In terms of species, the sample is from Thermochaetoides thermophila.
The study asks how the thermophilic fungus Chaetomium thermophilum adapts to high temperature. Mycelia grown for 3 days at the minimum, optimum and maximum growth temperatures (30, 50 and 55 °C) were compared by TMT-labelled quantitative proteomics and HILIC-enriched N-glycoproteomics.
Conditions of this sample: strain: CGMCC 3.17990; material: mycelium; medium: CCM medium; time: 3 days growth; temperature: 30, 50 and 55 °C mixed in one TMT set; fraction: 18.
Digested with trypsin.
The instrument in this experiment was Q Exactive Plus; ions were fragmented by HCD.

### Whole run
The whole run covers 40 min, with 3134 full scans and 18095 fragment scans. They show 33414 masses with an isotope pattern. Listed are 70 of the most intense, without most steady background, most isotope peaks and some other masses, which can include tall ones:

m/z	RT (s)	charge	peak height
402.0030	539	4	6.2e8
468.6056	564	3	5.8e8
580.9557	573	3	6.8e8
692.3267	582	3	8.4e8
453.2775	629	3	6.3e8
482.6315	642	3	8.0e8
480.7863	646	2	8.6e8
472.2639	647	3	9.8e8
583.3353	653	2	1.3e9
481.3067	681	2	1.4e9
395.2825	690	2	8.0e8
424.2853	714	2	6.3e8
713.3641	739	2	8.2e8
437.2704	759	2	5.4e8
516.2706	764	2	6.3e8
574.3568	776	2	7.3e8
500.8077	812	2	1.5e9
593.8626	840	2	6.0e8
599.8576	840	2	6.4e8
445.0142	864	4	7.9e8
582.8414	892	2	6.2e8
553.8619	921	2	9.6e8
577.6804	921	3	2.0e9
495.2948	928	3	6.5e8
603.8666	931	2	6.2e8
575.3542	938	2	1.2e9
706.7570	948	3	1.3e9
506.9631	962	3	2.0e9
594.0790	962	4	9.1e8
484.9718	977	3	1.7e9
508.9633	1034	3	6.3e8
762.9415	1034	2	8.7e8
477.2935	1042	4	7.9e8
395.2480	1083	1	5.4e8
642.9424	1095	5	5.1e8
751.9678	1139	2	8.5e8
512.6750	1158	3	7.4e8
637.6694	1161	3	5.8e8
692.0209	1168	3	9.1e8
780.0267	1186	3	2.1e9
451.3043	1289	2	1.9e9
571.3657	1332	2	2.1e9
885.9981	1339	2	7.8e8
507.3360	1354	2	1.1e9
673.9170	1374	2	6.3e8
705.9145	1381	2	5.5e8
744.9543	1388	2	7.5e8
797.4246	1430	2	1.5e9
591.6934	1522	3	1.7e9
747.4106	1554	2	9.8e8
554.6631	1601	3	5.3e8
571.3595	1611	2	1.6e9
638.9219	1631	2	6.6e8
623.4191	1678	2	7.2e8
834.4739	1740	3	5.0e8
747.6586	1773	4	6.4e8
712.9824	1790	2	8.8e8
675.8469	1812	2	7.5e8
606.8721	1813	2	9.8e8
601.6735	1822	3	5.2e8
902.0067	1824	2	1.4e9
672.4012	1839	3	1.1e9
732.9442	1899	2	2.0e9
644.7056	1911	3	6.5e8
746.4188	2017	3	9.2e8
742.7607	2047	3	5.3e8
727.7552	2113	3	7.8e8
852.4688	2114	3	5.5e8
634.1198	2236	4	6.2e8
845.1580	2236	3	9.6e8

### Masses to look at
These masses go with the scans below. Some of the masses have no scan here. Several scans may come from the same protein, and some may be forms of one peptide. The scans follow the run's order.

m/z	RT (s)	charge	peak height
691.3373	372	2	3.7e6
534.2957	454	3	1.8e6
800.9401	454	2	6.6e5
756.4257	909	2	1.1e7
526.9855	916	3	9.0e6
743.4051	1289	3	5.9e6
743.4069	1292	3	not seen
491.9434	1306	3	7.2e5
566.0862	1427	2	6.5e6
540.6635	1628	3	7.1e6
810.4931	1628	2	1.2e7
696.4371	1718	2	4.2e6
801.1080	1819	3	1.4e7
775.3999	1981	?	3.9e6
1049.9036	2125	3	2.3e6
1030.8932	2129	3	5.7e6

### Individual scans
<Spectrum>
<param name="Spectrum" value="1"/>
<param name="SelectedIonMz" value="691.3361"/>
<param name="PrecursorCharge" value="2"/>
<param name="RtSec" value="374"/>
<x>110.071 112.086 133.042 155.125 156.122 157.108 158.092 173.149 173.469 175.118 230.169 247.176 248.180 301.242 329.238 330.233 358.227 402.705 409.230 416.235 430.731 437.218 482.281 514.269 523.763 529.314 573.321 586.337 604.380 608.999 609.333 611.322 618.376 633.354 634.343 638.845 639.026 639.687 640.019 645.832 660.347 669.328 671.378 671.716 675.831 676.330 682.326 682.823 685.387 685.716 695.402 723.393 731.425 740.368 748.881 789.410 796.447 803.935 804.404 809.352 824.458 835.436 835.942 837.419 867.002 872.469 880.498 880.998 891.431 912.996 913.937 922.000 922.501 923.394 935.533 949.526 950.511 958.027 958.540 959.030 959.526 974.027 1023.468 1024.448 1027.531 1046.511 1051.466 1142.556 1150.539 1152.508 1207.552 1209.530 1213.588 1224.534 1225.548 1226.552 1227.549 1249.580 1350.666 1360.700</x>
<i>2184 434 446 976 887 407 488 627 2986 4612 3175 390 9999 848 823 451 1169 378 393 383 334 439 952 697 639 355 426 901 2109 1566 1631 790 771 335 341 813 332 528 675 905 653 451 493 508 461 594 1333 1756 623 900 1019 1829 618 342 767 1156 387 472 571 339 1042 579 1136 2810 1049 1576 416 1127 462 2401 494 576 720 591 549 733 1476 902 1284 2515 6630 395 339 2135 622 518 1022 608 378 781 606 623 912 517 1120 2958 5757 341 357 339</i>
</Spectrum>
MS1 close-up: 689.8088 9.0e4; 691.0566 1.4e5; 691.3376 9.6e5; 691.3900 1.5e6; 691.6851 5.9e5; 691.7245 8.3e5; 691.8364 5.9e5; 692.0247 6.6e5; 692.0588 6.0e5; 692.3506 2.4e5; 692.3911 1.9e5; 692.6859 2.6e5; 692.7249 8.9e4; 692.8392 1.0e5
Top candidate: (tmt)-QTNSGSSC(cam)VGR
Estimated probability: 0.99
Source protein: Carboxypeptidase M14A (CTHT_0018930, G0S2Y4, Chaetomium thermophilum)
Fragment matches:
| m/z | ion |
|---|---|
| 112.086 | immonium R-NH3 |
| 133.042 | immonium C(cam) |
| 157.108 | y1-H2O |
| 158.092 | y1-NH3 |
| 175.118 | y1 |
| 230.169 | intact tag |
| 330.233 | a1 |
| 358.227 | b1 |
| 573.321 | b3 |
| 660.347 | b4 |
| 682.326 | precursor-H2O²⁺ |
| 682.823 | precursor-NH3²⁺ |
| 804.404 | b6 |
| 809.352 | y8 |
| 891.431 | b7 |
| 923.394 | y9 |
| 1023.468 | a8 |
| 1024.448 | y10 |
| 1051.466 | b8 |
| 1150.539 | b9 |
| 1207.552 | b10 |

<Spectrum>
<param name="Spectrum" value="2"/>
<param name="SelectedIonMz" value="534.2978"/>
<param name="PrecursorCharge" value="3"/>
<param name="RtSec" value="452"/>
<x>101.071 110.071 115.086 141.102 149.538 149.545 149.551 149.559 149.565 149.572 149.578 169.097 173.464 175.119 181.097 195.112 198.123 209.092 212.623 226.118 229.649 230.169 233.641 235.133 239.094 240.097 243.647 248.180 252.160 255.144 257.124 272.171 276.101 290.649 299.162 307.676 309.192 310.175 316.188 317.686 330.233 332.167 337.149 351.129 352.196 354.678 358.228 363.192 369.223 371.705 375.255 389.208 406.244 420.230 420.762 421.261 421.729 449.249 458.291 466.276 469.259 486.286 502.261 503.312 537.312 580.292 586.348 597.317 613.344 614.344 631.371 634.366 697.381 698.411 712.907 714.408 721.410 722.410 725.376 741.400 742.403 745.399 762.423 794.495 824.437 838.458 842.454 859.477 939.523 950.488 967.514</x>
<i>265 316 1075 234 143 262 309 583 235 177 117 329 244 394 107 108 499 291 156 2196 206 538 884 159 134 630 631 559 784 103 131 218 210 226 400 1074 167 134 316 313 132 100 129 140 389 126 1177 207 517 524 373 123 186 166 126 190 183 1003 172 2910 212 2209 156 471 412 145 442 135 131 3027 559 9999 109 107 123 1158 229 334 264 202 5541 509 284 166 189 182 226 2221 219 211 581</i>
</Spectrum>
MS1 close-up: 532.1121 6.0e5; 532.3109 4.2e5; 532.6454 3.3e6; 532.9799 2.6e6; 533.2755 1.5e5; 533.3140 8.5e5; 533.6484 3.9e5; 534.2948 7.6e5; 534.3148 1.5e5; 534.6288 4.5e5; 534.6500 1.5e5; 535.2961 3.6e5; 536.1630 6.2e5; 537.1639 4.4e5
Top candidate: (tmt)-QQQQPQPAPPPR
Estimated probability: 0.99
Source protein: GTPase-activator protein for rho-like GTPases-like protein (CTHT_0057270, G0SCH7, Chaetomium thermophilum)
Fragment matches:
| m/z | ion |
|---|---|
| 101.071 | immonium Q |
| 141.102 | int(PA-CO) |
| 169.097 | int(PA) |
| 175.119 | y1 |
| 195.112 | int(PP) |
| 198.123 | int(QP-CO) |
| 226.118 | int(QP) |
| 230.169 | intact tag |
| 233.641 | y4²⁺ |
| 255.144 | y2-NH3 |
| 257.124 | int(QQ) |
| 272.171 | y2 |
| 317.686 | y6²⁺ |
| 330.233 | a1 |
| 352.196 | y3-NH3 |
| 358.228 | b1 |
| 369.223 | y3 |
| 421.729 | y8-NH3²⁺ |
| 449.249 | y4-NH3 |
| 458.291 | a2 |
| 466.276 | y4 |
| 469.259 | b2-NH3 |
| 486.286 | b2 |
| 537.312 | y5 |
| 586.348 | a3 |
| 597.317 | b3-NH3 |
| 614.344 | b3 |
| 634.366 | y6 |
| 714.408 | a4 |
| 725.376 | b4-NH3 |
| 742.403 | b4 |
| 745.399 | y7-NH3 |
| 762.423 | y7 |
| 842.454 | y8-NH3 |
| 859.477 | y8 |
| 939.523 | a6 |
| 950.488 | b6-NH3 |
| 967.514 | b6 |

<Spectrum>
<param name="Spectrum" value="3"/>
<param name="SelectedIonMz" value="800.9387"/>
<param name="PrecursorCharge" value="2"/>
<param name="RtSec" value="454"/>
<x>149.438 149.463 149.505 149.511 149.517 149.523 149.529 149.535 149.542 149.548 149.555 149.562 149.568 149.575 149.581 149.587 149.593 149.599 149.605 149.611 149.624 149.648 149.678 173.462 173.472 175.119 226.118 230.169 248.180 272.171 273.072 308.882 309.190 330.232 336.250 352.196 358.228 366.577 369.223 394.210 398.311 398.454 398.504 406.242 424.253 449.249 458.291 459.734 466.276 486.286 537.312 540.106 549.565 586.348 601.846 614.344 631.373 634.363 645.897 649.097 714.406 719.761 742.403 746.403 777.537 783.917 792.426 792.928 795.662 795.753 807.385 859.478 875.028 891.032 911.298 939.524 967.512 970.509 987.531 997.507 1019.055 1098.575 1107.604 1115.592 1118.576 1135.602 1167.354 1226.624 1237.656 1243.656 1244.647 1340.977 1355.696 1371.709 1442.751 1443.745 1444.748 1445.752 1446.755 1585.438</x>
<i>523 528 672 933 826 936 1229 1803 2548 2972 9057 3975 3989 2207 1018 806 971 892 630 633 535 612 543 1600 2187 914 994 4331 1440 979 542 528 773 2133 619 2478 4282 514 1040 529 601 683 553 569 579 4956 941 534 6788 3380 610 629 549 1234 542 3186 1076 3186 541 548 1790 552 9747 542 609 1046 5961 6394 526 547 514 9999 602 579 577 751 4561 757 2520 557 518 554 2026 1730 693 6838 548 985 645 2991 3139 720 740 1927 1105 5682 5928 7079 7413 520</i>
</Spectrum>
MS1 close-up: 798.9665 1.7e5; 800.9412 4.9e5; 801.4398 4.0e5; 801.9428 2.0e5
The same neutral mass as scan 2, in a different charge state and at about the same time. Shared peaks include that scan's b6, y1, y2, y3, y4, y5, y6 and y8.
Top candidate: (tmt)-QQQQPQPAPPPR
Estimated probability: 0.99
Source protein: GTPase-activator protein for rho-like GTPases-like protein (CTHT_0057270, G0SCH7, Chaetomium thermophilum)
Fragment matches:
| m/z | ion |
|---|---|
| 175.119 | y1 |
| 226.118 | int(QP) |
| 230.169 | intact tag |
| 272.171 | y2 |
| 330.232 | a1 |
| 352.196 | y3-NH3 |
| 358.228 | b1 |
| 369.223 | y3 |
| 394.210 | int(PQPA) |
| 449.249 | y4-NH3 |
| 458.291 | a2 |
| 466.276 | y4 |
| 486.286 | b2 |
| 537.312 | y5 |
| 586.348 | a3 |
| 614.344 | b3 |
| 634.363 | y6 |
| 714.406 | a4 |
| 742.403 | b4 |
| 792.426 | precursor-NH3²⁺ |
| 792.928 | precursor-NH3²⁺ 13C |
| 859.478 | y8 |
| 939.524 | a6 |
| 967.512 | b6 |
| 970.509 | y9-NH3 |
| 987.531 | y9 |
| 1098.575 | y10-NH3 |
| 1107.604 | a8 |
| 1115.592 | y10 |
| 1118.576 | b8-NH3 |
| 1135.602 | b8 |
| 1226.624 | y11-NH3 |
| 1243.656 | y11 |

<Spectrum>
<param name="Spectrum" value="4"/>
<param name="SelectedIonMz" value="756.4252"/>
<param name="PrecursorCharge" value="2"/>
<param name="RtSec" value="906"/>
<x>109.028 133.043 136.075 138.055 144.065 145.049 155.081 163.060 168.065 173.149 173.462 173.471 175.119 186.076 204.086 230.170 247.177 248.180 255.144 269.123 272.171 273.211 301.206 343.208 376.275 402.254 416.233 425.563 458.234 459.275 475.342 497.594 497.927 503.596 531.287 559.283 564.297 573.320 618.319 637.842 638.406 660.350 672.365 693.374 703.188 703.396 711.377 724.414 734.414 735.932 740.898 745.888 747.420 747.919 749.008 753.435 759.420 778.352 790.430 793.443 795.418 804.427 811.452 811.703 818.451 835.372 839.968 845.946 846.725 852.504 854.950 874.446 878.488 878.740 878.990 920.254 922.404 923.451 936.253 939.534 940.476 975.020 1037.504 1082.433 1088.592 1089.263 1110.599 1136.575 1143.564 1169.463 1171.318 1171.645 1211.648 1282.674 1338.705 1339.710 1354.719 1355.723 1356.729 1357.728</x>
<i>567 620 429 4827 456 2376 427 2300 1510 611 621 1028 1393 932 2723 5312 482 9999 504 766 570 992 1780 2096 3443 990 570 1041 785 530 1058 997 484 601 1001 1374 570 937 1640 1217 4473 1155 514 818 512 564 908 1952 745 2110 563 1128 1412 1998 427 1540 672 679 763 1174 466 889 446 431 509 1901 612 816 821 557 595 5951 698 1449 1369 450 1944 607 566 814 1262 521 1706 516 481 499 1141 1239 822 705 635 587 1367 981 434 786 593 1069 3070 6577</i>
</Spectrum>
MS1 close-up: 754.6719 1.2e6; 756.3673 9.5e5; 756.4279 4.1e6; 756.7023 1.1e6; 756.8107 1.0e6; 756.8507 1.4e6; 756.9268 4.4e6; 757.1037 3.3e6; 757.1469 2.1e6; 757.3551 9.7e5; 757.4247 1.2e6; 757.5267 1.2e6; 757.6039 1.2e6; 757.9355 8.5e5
Top candidate: (tmt)-ATGNSVDYVK(tmt)
Estimated probability: 0.99
Source protein: Carboxypeptidase M14A (CTHT_0018930, G0S2Y4, Chaetomium thermophilum)
Fragment matches:
| m/z | ion |
|---|---|
| 136.075 | immonium Y |
| 230.170 | intact tag |
| 273.211 | a1 |
| 301.206 | b1 |
| 376.275 | y1 |
| 402.254 | b2 |
| 459.275 | b3 |
| 475.342 | y2 |
| 573.320 | b4 |
| 638.406 | y3 |
| 660.350 | b5 |
| 747.420 | precursor-H2O²⁺ |
| 747.919 | precursor-NH3²⁺ |
| 753.435 | y4 |
| 759.420 | b6 |
| 852.504 | y5 |
| 874.446 | b7 |
| 939.534 | y6 |
| 1037.504 | b8 |
| 1110.599 | y8 |
| 1136.575 | b9 |
| 1211.648 | y9 |

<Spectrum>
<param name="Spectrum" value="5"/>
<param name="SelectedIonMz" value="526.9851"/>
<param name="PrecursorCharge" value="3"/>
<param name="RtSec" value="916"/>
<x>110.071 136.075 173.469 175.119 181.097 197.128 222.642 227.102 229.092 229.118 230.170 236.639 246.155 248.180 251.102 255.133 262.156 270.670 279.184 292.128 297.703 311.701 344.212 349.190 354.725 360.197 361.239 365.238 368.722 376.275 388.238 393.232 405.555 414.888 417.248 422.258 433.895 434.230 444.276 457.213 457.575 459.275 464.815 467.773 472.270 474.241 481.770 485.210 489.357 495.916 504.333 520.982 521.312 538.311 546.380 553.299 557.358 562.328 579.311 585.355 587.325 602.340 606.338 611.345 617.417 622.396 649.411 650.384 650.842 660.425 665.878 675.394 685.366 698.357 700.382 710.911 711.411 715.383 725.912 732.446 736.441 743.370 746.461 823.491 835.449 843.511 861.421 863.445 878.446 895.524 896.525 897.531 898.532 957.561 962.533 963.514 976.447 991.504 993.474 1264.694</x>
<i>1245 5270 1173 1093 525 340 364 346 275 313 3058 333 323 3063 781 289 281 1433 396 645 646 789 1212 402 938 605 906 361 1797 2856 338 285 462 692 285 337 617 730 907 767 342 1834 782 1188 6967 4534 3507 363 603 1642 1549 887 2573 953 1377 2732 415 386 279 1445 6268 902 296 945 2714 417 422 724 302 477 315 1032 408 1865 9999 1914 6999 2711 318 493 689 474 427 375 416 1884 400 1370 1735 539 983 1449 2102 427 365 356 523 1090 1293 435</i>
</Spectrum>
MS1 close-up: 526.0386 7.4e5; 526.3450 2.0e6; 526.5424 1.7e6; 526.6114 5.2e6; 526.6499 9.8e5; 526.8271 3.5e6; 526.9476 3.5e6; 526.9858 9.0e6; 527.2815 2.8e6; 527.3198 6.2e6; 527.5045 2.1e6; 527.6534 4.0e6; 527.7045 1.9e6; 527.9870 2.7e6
Top candidate: (tmt)-MEK(tmt)DLQK(tmt)
Estimated probability: 0.35
Alternative assignments: something unlisted (0.65)
Source protein: Putative 40S ribosomal protein (CTHT_0018890, G0S2Y0, Chaetomium thermophilum), if the peptide is right
Fragment matches:
| m/z | ion |
|---|---|
| 230.170 | intact tag |
| 376.275 | y1 |
| 481.770 | b4²⁺ |
| 504.333 | y2 |
| 520.982 | precursor-H2O³⁺ |
| 521.312 | precursor-NH3³⁺ |
| 538.311 | b5²⁺ |
| 602.340 | b6²⁺ |
| 617.417 | y3 |
| 732.446 | y4 |
| 962.533 | b4 |
Probably co-isolated: (tmt)-NQIDYQINNAR (3+, m/z 526.61): y1 175.119, y2 246.155, y3 360.197, b2 472.270, y4 474.241, b3 585.355, y5 587.325, b4 700.382, y6 715.383, b5 863.445, y7 878.446, b6 991.504, y8 993.474

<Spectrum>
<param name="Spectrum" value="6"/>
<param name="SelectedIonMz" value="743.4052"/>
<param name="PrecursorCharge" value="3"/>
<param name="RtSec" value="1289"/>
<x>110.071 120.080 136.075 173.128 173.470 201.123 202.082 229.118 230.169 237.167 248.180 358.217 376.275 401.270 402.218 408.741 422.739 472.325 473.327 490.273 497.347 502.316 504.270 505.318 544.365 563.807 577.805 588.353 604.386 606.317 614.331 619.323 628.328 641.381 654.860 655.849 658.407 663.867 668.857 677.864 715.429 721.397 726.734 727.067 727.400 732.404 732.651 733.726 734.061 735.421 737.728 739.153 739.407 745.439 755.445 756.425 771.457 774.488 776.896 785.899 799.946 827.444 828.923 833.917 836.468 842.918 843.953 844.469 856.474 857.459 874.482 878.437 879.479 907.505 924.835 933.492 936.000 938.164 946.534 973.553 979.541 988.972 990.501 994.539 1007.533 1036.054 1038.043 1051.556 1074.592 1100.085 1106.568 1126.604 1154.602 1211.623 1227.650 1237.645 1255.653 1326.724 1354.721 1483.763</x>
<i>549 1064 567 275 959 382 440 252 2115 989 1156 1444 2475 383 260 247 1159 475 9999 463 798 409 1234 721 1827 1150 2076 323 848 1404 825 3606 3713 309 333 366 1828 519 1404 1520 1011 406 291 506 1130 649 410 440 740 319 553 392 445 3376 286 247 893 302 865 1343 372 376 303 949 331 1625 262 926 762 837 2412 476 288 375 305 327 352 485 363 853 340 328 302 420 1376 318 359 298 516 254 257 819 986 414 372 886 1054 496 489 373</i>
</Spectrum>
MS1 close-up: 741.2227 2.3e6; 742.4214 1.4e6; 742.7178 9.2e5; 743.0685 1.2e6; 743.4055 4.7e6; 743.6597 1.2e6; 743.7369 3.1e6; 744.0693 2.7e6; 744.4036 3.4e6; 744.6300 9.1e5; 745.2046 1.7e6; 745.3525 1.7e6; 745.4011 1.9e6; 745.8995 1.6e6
Top candidate: (tmt)-RLTDEYFTVESNAPK(tmt)
Estimated probability: 0.99
Source protein: 3-hydroxyisobutyryl-CoA hydrolase (CTHT_0061360, G0SFA5, Chaetomium thermophilum)
Fragment matches:
| m/z | ion |
|---|---|
| 120.080 | immonium F |
| 136.075 | immonium Y |
| 173.128 | int(TV-CO) |
| 201.123 | int(TV) |
| 202.082 | int(SN) |
| 229.118 | int(VE) |
| 230.169 | intact tag |
| 237.167 | y2²⁺ |
| 358.217 | b4²⁺ |
| 376.275 | y1 |
| 422.739 | b5²⁺ |
| 473.327 | y2 |
| 504.270 | b6²⁺ |
| 544.365 | y3 |
| 577.805 | b7²⁺ |
| 619.323 | b8-H2O²⁺ |
| 628.328 | b8²⁺ |
| 641.381 | y4-NH3 |
| 658.407 | y4 |
| 668.857 | b9-H2O²⁺ |
| 677.864 | b9²⁺ |
| 715.429 | b4 |
| 737.728 | precursor-NH3³⁺ |
| 745.439 | y5 |
| 776.896 | b11-H2O²⁺ |
| 785.899 | b11²⁺ |
| 827.444 | b5-NH3 |
| 833.917 | b12-H2O²⁺ |
| 842.918 | b12²⁺ |
| 844.469 | b5 |
| 856.474 | y6-H2O |
| 857.459 | y6-NH3 |
| 874.482 | y6 |
| 878.437 | b13²⁺ |
| 973.553 | y7 |
| 979.541 | a6 |
| 990.501 | b6-NH3 |
| 1007.533 | b6 |
| 1074.592 | y8 |
| 1126.604 | a7 |
| 1154.602 | b7 |
| 1227.650 | a8 |
| 1237.645 | b8-H2O |
| 1255.653 | b8 |
| 1326.724 | a9 |
| 1354.721 | b9 |
| 1483.763 | b10 |

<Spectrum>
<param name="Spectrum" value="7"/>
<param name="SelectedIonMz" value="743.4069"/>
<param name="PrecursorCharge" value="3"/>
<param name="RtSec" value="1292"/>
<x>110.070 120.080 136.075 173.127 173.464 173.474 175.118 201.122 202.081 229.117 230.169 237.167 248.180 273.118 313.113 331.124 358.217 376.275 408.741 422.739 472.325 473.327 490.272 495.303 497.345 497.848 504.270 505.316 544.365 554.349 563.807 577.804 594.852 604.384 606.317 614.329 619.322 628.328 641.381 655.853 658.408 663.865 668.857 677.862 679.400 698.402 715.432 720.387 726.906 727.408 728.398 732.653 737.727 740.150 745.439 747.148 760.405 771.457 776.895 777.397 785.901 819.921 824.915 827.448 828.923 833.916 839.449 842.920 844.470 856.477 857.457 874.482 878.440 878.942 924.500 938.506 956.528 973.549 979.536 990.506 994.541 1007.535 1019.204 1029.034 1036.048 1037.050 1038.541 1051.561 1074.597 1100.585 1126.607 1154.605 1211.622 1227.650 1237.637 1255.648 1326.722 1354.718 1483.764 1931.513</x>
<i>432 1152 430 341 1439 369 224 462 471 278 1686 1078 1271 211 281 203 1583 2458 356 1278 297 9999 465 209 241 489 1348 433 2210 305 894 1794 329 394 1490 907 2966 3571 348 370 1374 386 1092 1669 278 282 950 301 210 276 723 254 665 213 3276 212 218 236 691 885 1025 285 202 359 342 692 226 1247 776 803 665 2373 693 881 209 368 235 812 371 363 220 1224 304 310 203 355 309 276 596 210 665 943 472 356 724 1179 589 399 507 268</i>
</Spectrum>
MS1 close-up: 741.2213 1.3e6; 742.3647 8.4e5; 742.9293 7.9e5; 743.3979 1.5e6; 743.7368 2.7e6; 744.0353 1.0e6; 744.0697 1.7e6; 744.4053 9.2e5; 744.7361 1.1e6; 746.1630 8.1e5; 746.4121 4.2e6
The same precursor as scan 6 and at about the same time. The peaks in common include that scan's y2, y2²⁺, y3, y4, y5, y6, y7 and y8.
Top candidate: (tmt)-RLTDEYFTVESNAPK(tmt)
Estimated probability: 0.90
Source protein: 3-hydroxyisobutyryl-CoA hydrolase (CTHT_0061360, G0SFA5, Chaetomium thermophilum)
Fragment matches:
| m/z | ion |
|---|---|
| 120.080 | immonium F |
| 136.075 | immonium Y |
| 173.127 | int(TV-CO) |
| 201.122 | int(TV) |
| 202.081 | int(SN) |
| 229.117 | int(VE) |
| 230.169 | intact tag |
| 237.167 | y2²⁺ |
| 273.118 | int(SNA) |
| 313.113 | int(ESN-H2O) |
| 331.124 | int(ESN) |
| 358.217 | b4²⁺ |
| 376.275 | y1 |
| 422.739 | b5²⁺ |
| 473.327 | y2 |
| 504.270 | b6²⁺ |
| 544.365 | y3 |
| 577.804 | b7²⁺ |
| 619.322 | b8-H2O²⁺ |
| 628.328 | b8²⁺ |
| 641.381 | y4-NH3 |
| 658.408 | y4 |
| 668.857 | b9-H2O²⁺ |
| 677.862 | b9²⁺ |
| 698.402 | b4-NH3 |
| 715.432 | b4 |
| 737.727 | precursor-NH3³⁺ |
| 745.439 | y5 |
| 776.895 | b11-H2O²⁺ |
| 777.397 | b11-H2O²⁺ 13C |
| 785.901 | b11²⁺ |
| 827.448 | b5-NH3 |
| 833.916 | b12-H2O²⁺ |
| 842.920 | b12²⁺ |
| 844.470 | b5 |
| 856.477 | y6-H2O |
| 857.457 | y6-NH3 |
| 874.482 | y6 |
| 878.440 | b13²⁺ |
| 878.942 | b13²⁺ 13C |
| 956.528 | y7-NH3 |
| 973.549 | y7 |
| 979.536 | a6 |
| 990.506 | b6-NH3 |
| 1007.535 | b6 |
| 1074.597 | y8 |
| 1126.607 | a7 |
| 1154.605 | b7 |
| 1227.650 | a8 |
| 1237.637 | b8-H2O |
| 1255.648 | b8 |
| 1326.722 | a9 |
| 1354.718 | b9 |
| 1483.764 | b10 |

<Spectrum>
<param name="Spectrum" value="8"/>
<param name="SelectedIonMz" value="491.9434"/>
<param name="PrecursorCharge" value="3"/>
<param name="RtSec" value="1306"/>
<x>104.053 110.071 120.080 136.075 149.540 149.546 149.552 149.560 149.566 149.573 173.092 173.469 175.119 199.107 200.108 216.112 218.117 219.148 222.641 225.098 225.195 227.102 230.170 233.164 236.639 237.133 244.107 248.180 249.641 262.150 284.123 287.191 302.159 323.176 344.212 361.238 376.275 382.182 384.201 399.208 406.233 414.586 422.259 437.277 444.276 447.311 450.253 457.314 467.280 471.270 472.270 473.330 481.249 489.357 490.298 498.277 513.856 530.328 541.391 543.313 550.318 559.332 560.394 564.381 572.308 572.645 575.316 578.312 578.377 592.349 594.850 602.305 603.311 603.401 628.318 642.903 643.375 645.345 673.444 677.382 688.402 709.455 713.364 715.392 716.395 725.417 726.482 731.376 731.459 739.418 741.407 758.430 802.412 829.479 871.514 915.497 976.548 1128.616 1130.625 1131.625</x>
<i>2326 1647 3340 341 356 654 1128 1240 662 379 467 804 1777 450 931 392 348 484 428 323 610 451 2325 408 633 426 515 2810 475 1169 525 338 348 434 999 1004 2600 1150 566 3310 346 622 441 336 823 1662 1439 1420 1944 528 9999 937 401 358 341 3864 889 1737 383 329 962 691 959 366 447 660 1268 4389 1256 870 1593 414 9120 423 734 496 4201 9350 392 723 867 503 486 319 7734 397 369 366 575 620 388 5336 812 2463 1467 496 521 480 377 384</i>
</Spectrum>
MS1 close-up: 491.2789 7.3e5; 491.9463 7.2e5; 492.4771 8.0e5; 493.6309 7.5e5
Top candidate: (tmt)-NQMLIFVHSR
Estimated probability: 0.99
Source protein: RNA helicase (CTHT_0009470, G0S0B9, Chaetomium thermophilum)
Fragment matches:
| m/z | ion |
|---|---|
| 104.053 | immonium M |
| 110.071 | immonium H |
| 120.080 | immonium F |
| 175.119 | y1 |
| 200.108 | y3²⁺ |
| 225.098 | int(HS) |
| 230.170 | intact tag |
| 237.133 | int(VH) |
| 249.641 | y4²⁺ |
| 262.150 | y2 |
| 323.176 | y5²⁺ |
| 344.212 | b1 |
| 382.182 | y3-NH3 |
| 384.201 | int(FVH) |
| 399.208 | y3 |
| 444.276 | a2 |
| 472.270 | b2 |
| 481.249 | y4-NH3 |
| 498.277 | y4 |
| 575.316 | a3 |
| 603.311 | b3 |
| 628.318 | y5-NH3 |
| 645.345 | y5 |
| 688.402 | a4 |
| 716.395 | b4 |
| 741.407 | y6-NH3 |
| 758.430 | y6 |
| 829.479 | b5 |
| 871.514 | y7 |
| 976.548 | b6 |

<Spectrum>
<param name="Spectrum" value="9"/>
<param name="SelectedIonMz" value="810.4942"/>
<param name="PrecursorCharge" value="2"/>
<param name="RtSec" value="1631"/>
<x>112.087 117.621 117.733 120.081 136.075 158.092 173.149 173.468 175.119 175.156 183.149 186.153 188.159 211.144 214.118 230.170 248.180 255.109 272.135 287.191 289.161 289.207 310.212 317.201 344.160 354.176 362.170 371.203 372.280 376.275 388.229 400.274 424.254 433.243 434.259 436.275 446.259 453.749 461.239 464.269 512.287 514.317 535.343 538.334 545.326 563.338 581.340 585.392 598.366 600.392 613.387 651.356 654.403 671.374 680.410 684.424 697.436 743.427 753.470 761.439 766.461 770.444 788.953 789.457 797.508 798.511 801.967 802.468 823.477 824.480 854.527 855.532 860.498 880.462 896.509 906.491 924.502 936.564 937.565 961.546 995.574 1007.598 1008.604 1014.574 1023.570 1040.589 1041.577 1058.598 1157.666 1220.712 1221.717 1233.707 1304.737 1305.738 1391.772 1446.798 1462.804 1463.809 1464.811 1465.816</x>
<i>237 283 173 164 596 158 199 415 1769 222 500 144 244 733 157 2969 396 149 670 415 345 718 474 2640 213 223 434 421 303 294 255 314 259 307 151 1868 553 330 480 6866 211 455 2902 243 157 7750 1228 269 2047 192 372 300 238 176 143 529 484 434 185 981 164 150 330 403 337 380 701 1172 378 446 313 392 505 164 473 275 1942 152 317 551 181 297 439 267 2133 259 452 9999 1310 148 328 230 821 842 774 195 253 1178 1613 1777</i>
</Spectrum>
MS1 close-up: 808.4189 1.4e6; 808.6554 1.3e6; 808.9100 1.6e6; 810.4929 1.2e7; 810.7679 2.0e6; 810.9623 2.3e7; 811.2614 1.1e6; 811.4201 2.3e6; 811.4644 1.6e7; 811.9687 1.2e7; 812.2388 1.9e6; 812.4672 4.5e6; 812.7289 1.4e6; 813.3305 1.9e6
Top candidate: (tmt)-GINVALGPVAGPLGR
Estimated probability: 0.90
Source protein: Beta-glucosidase cel3A (CTHT_0046670, G0S9P9, Chaetomium thermophilum)
Fragment matches:
| m/z | ion |
|---|---|
| 112.087 | immonium R-NH3 |
| 158.092 | y1-NH3 |
| 175.119 | y1 |
| 230.170 | intact tag |
| 287.191 | b1 |
| 372.280 | a2 |
| 400.274 | b2 |
| 514.317 | b3 |
| 545.326 | y12-NH3²⁺ |
| 585.392 | a4 |
| 613.387 | b4 |
| 684.424 | b5 |
| 766.461 | y8 |
| 797.508 | b6 |
| 823.477 | y9 |
| 854.527 | b7 |
| 936.564 | y10 |
| 1007.598 | y11 |
| 1220.712 | y13 |

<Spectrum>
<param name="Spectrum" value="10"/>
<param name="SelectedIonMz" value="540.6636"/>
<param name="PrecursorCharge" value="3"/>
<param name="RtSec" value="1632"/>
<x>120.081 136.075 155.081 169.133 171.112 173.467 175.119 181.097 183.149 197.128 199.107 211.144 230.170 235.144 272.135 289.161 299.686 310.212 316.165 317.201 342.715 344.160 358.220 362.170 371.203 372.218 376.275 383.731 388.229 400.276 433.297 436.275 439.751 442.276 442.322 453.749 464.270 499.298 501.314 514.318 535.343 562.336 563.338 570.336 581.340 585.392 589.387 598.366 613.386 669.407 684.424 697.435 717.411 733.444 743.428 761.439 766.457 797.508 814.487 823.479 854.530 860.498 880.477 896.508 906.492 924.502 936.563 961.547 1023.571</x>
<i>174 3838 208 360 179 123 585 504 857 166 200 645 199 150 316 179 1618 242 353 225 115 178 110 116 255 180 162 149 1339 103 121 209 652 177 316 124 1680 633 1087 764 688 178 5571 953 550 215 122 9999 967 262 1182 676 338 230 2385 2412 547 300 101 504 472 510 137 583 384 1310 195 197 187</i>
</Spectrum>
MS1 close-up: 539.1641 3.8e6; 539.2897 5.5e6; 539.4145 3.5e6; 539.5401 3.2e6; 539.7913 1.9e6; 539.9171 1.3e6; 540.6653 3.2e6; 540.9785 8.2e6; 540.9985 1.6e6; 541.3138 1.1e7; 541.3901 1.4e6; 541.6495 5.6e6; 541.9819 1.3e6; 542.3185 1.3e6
The same neutral mass as scan 9, in a different charge state and at about the same time. Shared peaks include that scan's b4, b5, b6, b7, y1, y8, y9 and y10.
Top candidate: (tmt)-GINVALGPVAGPLGR
Estimated probability: 0.99
Source protein: Beta-glucosidase cel3A (CTHT_0046670, G0S9P9, Chaetomium thermophilum)
Fragment matches:
| m/z | ion |
|---|---|
| 175.119 | y1 |
| 230.170 | intact tag |
| 383.731 | y8²⁺ |
| 400.276 | b2 |
| 442.276 | y4 |
| 499.298 | y5 |
| 514.318 | b3 |
| 570.336 | y6 |
| 585.392 | a4 |
| 613.386 | b4 |
| 669.407 | y7 |
| 684.424 | b5 |
| 766.457 | y8 |
| 797.508 | b6 |
| 823.479 | y9 |
| 854.530 | b7 |
| 936.563 | y10 |

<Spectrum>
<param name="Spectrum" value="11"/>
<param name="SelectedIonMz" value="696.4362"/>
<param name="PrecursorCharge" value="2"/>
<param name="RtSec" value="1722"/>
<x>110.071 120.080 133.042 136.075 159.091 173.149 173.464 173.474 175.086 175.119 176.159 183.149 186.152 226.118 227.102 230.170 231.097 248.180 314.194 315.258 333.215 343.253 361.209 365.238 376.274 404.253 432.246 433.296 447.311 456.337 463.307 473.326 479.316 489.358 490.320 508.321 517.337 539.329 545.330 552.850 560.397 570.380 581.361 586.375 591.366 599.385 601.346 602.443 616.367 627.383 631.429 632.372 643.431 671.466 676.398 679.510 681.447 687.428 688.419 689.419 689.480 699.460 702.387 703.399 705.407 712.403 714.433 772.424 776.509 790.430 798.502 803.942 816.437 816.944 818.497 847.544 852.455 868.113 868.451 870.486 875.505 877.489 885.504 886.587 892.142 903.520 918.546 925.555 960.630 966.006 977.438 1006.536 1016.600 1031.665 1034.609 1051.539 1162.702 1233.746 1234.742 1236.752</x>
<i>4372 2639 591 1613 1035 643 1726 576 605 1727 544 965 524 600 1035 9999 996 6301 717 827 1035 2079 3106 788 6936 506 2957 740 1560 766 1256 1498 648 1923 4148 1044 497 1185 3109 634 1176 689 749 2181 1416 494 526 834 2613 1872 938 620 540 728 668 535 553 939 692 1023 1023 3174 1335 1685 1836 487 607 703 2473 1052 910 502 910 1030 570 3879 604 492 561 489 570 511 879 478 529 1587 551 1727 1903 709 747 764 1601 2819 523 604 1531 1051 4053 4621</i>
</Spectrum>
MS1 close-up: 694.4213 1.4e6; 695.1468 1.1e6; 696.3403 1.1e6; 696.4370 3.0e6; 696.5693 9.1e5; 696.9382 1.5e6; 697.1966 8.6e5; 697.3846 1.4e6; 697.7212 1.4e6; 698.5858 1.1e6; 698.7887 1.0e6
Top candidate: (tmt)-MALASSLLK(tmt)
Estimated probability: 0.99
Source protein: holo-[acyl-carrier-protein] synthase (CTHT_0015130, G0S1X0, Chaetomium thermophilum)
Fragment matches:
| m/z | ion |
|---|---|
| 230.170 | intact tag |
| 333.215 | a1 |
| 361.209 | b1 |
| 376.274 | y1 |
| 404.253 | a2 |
| 432.246 | b2 |
| 489.358 | y2 |
| 517.337 | a3 |
| 545.330 | b3 |
| 602.443 | y3 |
| 616.367 | b4 |
| 671.466 | y4-H2O |
| 687.428 | precursor-H2O²⁺ |
| 689.480 | y4 |
| 703.399 | b5 |
| 772.424 | b6-H2O |
| 776.509 | y5 |
| 790.430 | b6 |
| 847.544 | y6 |
| 885.504 | b7-H2O |
| 903.520 | b7 |
| 960.630 | y7 |
| 1016.600 | b8 |
| 1031.665 | y8 |

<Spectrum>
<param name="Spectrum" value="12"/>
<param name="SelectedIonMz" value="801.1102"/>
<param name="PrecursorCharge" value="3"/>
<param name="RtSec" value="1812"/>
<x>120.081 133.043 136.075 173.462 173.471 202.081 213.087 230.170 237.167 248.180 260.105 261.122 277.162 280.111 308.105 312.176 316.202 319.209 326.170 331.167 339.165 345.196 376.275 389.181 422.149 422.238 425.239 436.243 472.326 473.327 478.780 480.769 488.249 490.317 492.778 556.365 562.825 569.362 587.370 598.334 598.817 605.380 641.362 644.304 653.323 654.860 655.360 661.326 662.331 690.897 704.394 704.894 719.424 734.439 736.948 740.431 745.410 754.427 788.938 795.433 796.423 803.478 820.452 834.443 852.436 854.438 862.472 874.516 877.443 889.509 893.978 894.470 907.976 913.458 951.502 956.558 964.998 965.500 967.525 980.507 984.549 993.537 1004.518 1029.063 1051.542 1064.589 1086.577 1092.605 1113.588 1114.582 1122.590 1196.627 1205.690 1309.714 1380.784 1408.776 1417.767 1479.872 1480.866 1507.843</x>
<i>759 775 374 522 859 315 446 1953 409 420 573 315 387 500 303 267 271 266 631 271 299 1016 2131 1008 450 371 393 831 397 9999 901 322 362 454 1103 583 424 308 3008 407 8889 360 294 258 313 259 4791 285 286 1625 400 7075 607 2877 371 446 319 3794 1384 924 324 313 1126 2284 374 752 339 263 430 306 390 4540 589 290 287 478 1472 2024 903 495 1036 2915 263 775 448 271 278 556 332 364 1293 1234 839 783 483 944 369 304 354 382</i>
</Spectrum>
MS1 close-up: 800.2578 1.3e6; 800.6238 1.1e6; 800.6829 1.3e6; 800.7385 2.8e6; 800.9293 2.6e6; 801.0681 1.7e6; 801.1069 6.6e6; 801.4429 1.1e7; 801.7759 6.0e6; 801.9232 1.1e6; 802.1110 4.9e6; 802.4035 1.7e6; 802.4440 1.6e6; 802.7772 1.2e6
Top candidate: (tmt)-DC(cam)RPIIPDLVVC(cam)FNPK(tmt)
Estimated probability: 0.99
Source protein: Putative 40S ribosomal protein (CTHT_0018890, G0S2Y0, Chaetomium thermophilum)
Fragment matches:
| m/z | ion |
|---|---|
| 120.081 | immonium F |
| 133.043 | immonium C(cam) |
| 213.087 | int(PD) |
| 230.170 | intact tag |
| 237.167 | y2²⁺ |
| 260.105 | int(VC(cam)) |
| 280.111 | int(C(cam)F-CO) |
| 308.105 | int(C(cam)F) |
| 326.170 | int(IPD) |
| 331.167 | b3²⁺ |
| 345.196 | b1 |
| 376.275 | y1 |
| 422.149 | int(C(cam)FN) |
| 425.239 | int(PDLV) |
| 473.327 | y2 |
| 492.778 | b6²⁺ |
| 569.362 | y3-H2O |
| 587.370 | y3 |
| 598.817 | b8²⁺ |
| 644.304 | b3-NH3 |
| 655.360 | b9²⁺ |
| 661.326 | b3 |
| 704.894 | b10²⁺ |
| 734.439 | y4 |
| 754.427 | b11²⁺ |
| 795.433 | precursor-NH3³⁺ |
| 834.443 | b12²⁺ |
| 854.438 | b5-NH3 |
| 877.443 | y5-NH3 |
| 894.470 | y5 |
| 907.976 | b13²⁺ |
| 956.558 | a6 |
| 964.998 | b14²⁺ |
| 965.500 | b14²⁺ 13C |
| 967.525 | b6-NH3 |
| 984.549 | b6 |
| 993.537 | y6 |
| 1004.518 | b15-H2O²⁺ |
| 1029.063 | y15²⁺ |
| 1092.605 | y7 |
| 1196.627 | b8 |
| 1205.690 | y8 |
| 1309.714 | b9 |
| 1380.784 | a10 |
| 1408.776 | b10 |
| 1417.767 | y10 |
| 1507.843 | b11 |

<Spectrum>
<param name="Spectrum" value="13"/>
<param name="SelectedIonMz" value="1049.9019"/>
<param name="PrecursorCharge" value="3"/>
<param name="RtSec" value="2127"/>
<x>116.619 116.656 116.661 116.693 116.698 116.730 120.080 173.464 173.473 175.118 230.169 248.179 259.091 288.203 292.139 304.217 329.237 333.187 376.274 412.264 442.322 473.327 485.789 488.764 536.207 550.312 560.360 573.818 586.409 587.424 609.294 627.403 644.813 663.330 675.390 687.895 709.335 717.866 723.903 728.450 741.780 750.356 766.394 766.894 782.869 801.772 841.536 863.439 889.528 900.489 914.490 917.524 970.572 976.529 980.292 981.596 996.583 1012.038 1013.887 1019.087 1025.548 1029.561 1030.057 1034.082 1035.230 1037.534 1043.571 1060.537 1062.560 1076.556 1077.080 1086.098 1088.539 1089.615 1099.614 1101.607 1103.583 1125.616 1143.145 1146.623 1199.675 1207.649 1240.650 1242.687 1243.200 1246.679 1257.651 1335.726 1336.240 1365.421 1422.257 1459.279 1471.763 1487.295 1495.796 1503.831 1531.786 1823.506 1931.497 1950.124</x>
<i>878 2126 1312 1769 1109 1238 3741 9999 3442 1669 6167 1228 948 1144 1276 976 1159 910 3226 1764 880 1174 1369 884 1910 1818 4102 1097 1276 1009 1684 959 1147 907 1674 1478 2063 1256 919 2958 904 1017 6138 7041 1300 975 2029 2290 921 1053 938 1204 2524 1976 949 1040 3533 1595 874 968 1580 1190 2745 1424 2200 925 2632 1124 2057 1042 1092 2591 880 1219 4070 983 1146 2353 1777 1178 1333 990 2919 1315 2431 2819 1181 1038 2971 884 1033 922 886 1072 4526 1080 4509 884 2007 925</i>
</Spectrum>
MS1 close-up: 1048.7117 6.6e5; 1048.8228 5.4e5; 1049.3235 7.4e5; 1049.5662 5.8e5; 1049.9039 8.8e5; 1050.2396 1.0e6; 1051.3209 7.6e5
Top candidate: (tmt)-VINATIEEFVTGLPH(cam)DEPIQIAGELR
Estimated probability: 0.75
Alternative assignments: something unlisted (0.25)
Source protein: 3-hydroxyisobutyryl-CoA hydrolase (CTHT_0061360, G0SFA5, Chaetomium thermophilum), if the peptide is right
Fragment matches:
| m/z | ion |
|---|---|
| 120.080 | immonium F |
| 175.118 | y1 |
| 230.169 | intact tag |
| 288.203 | y2 |
| 329.237 | b1 |
| 442.322 | b2 |
| 536.207 | int(PH(cam)DE) |
| 627.403 | b4 |
| 717.866 | y12²⁺ |
| 728.450 | b5 |
| 766.394 | y13²⁺ |
| 766.894 | y13²⁺ 13C |
| 841.536 | b6 |
| 970.572 | b7 |
| 996.583 | y9 |
| 1012.038 | b16²⁺ |
| 1076.556 | b17²⁺ |
| 1099.614 | b8 |
| 1125.616 | y10 |
| 1240.650 | y11 |
| 1246.679 | b9 |
| 1487.295 | b25²⁺ |
| 1503.831 | b12 |
| 1531.786 | y13 |

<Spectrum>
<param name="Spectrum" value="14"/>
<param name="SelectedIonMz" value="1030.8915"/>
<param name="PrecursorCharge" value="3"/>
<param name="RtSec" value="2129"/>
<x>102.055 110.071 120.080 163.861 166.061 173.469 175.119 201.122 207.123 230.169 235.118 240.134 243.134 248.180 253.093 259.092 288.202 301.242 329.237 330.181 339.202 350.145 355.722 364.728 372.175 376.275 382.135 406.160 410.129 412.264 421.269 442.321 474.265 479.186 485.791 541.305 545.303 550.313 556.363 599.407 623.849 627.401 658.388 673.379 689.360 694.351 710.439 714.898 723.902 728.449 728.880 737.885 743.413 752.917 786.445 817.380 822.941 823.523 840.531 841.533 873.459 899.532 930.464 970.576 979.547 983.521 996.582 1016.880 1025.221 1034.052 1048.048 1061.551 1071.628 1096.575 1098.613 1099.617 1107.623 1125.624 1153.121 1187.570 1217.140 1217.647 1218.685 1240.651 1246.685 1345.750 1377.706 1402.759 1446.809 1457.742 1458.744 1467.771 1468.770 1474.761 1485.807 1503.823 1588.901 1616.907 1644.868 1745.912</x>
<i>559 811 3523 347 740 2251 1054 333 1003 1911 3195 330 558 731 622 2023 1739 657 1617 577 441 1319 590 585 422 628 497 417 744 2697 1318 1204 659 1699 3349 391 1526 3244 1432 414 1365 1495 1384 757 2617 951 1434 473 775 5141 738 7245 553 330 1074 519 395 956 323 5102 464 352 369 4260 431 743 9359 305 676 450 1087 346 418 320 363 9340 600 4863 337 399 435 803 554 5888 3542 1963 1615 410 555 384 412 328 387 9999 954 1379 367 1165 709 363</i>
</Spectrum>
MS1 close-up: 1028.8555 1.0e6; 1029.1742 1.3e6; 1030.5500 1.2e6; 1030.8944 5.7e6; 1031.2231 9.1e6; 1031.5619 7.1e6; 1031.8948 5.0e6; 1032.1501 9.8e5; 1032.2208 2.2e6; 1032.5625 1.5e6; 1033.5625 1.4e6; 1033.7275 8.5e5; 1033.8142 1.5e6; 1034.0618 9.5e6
Top candidate: (tmt)-VINATIEEFVTGLPHDEPIQIAGELR
Estimated probability: 0.99
Source protein: 3-hydroxyisobutyryl-CoA hydrolase (CTHT_0061360, G0SFA5, Chaetomium thermophilum)
Fragment matches:
| m/z | ion |
|---|---|
| 102.055 | immonium E |
| 110.071 | immonium H |
| 120.080 | immonium F |
| 175.119 | y1 |
| 201.122 | int(VT) |
| 207.123 | int(PH-CO) |
| 230.169 | intact tag |
| 235.118 | int(PH) |
| 243.134 | int(IE) |
| 253.093 | int(HD) |
| 259.092 | int(EE) |
| 288.202 | y2 |
| 301.242 | a1 |
| 329.237 | b1 |
| 339.202 | int(PIQ) |
| 350.145 | int(PHD) |
| 372.175 | int(IEE) |
| 382.135 | int(HDE) |
| 406.160 | int(EEF) |
| 442.321 | b2 |
| 474.265 | y4 |
| 479.186 | int(PHDE) |
| 545.303 | y5 |
| 556.363 | b3 |
| 599.407 | a4 |
| 627.401 | b4 |
| 658.388 | y6 |
| 689.360 | y12²⁺ |
| 710.439 | b5-H2O |
| 728.449 | b5 |
| 728.880 | y13-H2O²⁺ |
| 737.885 | y13²⁺ |
| 786.445 | y7 |
| 822.941 | y15²⁺ |
| 823.523 | b6-H2O |
| 841.533 | b6 |
| 873.459 | y16²⁺ |
| 899.532 | y8 |
| 970.576 | b7 |
| 979.547 | y9-NH3 |
| 983.521 | b16²⁺ |
| 996.582 | y9 |
| 1025.221 | precursor-NH3³⁺ |
| 1048.048 | b17²⁺ |
| 1071.628 | a8 |
| 1096.575 | b18²⁺ |
| 1099.617 | b8 |
| 1107.623 | y10-H2O |
| 1125.624 | y10 |
| 1153.121 | b19²⁺ |
| 1217.140 | b20²⁺ |
| 1217.647 | b20²⁺ 13C |
| 1218.685 | a9 |
| 1240.651 | y11 |
| 1246.685 | b9 |
| 1345.750 | b10 |
| 1377.706 | y12 |
| 1446.809 | b11 |
| 1457.742 | y13-NH3 |
| 1458.744 | y13-NH3 13C |
| 1474.761 | y13 |
| 1485.807 | b12-H2O |
| 1503.823 | b12 |
| 1616.907 | b13 |
| 1644.868 | y15 |
| 1745.912 | y16 |

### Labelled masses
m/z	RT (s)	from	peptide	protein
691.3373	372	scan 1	(tmt)-QTNSGSSC(cam)VGR	Carboxypeptidase M14A (G0S2Y4)
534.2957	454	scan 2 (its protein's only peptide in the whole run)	(tmt)-QQQQPQPAPPPR	GTPase-activator protein for rho-like GTPases-like protein (G0SCH7) (rests on one peptide)
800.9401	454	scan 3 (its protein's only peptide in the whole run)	(tmt)-QQQQPQPAPPPR	GTPase-activator protein for rho-like GTPases-like protein (G0SCH7) (rests on one peptide)
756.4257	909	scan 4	(tmt)-ATGNSVDYVK(tmt)	Carboxypeptidase M14A (G0S2Y4)
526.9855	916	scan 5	(tmt)-MEK(tmt)DLQK(tmt) (only a guess)	Putative 40S ribosomal protein (G0S2Y0), if the peptide is right
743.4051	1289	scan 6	(tmt)-RLTDEYFTVESNAPK(tmt)	3-hydroxyisobutyryl-CoA hydrolase (G0SFA5)
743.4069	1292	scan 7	(tmt)-RLTDEYFTVESNAPK(tmt)	3-hydroxyisobutyryl-CoA hydrolase (G0SFA5)
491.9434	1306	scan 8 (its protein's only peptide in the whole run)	(tmt)-NQMLIFVHSR	RNA helicase (G0S0B9) (rests on one peptide)
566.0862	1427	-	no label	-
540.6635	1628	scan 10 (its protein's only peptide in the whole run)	(tmt)-GINVALGPVAGPLGR	Beta-glucosidase cel3A (G0S9P9) (rests on one peptide)
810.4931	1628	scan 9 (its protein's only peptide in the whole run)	(tmt)-GINVALGPVAGPLGR	Beta-glucosidase cel3A (G0S9P9) (rests on one peptide)
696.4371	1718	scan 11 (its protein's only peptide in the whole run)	(tmt)-MALASSLLK(tmt)	holo-[acyl-carrier-protein] synthase (G0S1X0) (rests on one peptide)
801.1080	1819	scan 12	(tmt)-DC(cam)RPIIPDLVVC(cam)FNPK(tmt)	Putative 40S ribosomal protein (G0S2Y0)
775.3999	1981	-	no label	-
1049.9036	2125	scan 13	(tmt)-VINATIEEFVTGLPH(cam)DEPIQIAGELR (uncertain)	3-hydroxyisobutyryl-CoA hydrolase (G0SFA5), if the peptide is right
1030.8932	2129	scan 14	(tmt)-VINATIEEFVTGLPHDEPIQIAGELR	3-hydroxyisobutyryl-CoA hydrolase (G0SFA5)

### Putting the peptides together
- Scans 1 and 4: 2 peptides of Carboxypeptidase M14A (CTHT_0018930, G0S2Y4, Chaetomium thermophilum). These scans cover residues 242-252 and 366-375 of its 422 residues.
- Scans 6, 7 and 14: 2 peptides of 3-hydroxyisobutyryl-CoA hydrolase (CTHT_0061360, G0SFA5, Chaetomium thermophilum). These scans cover residues 288-313 and 424-438 of its 515 residues. Scan 13 may belong here too.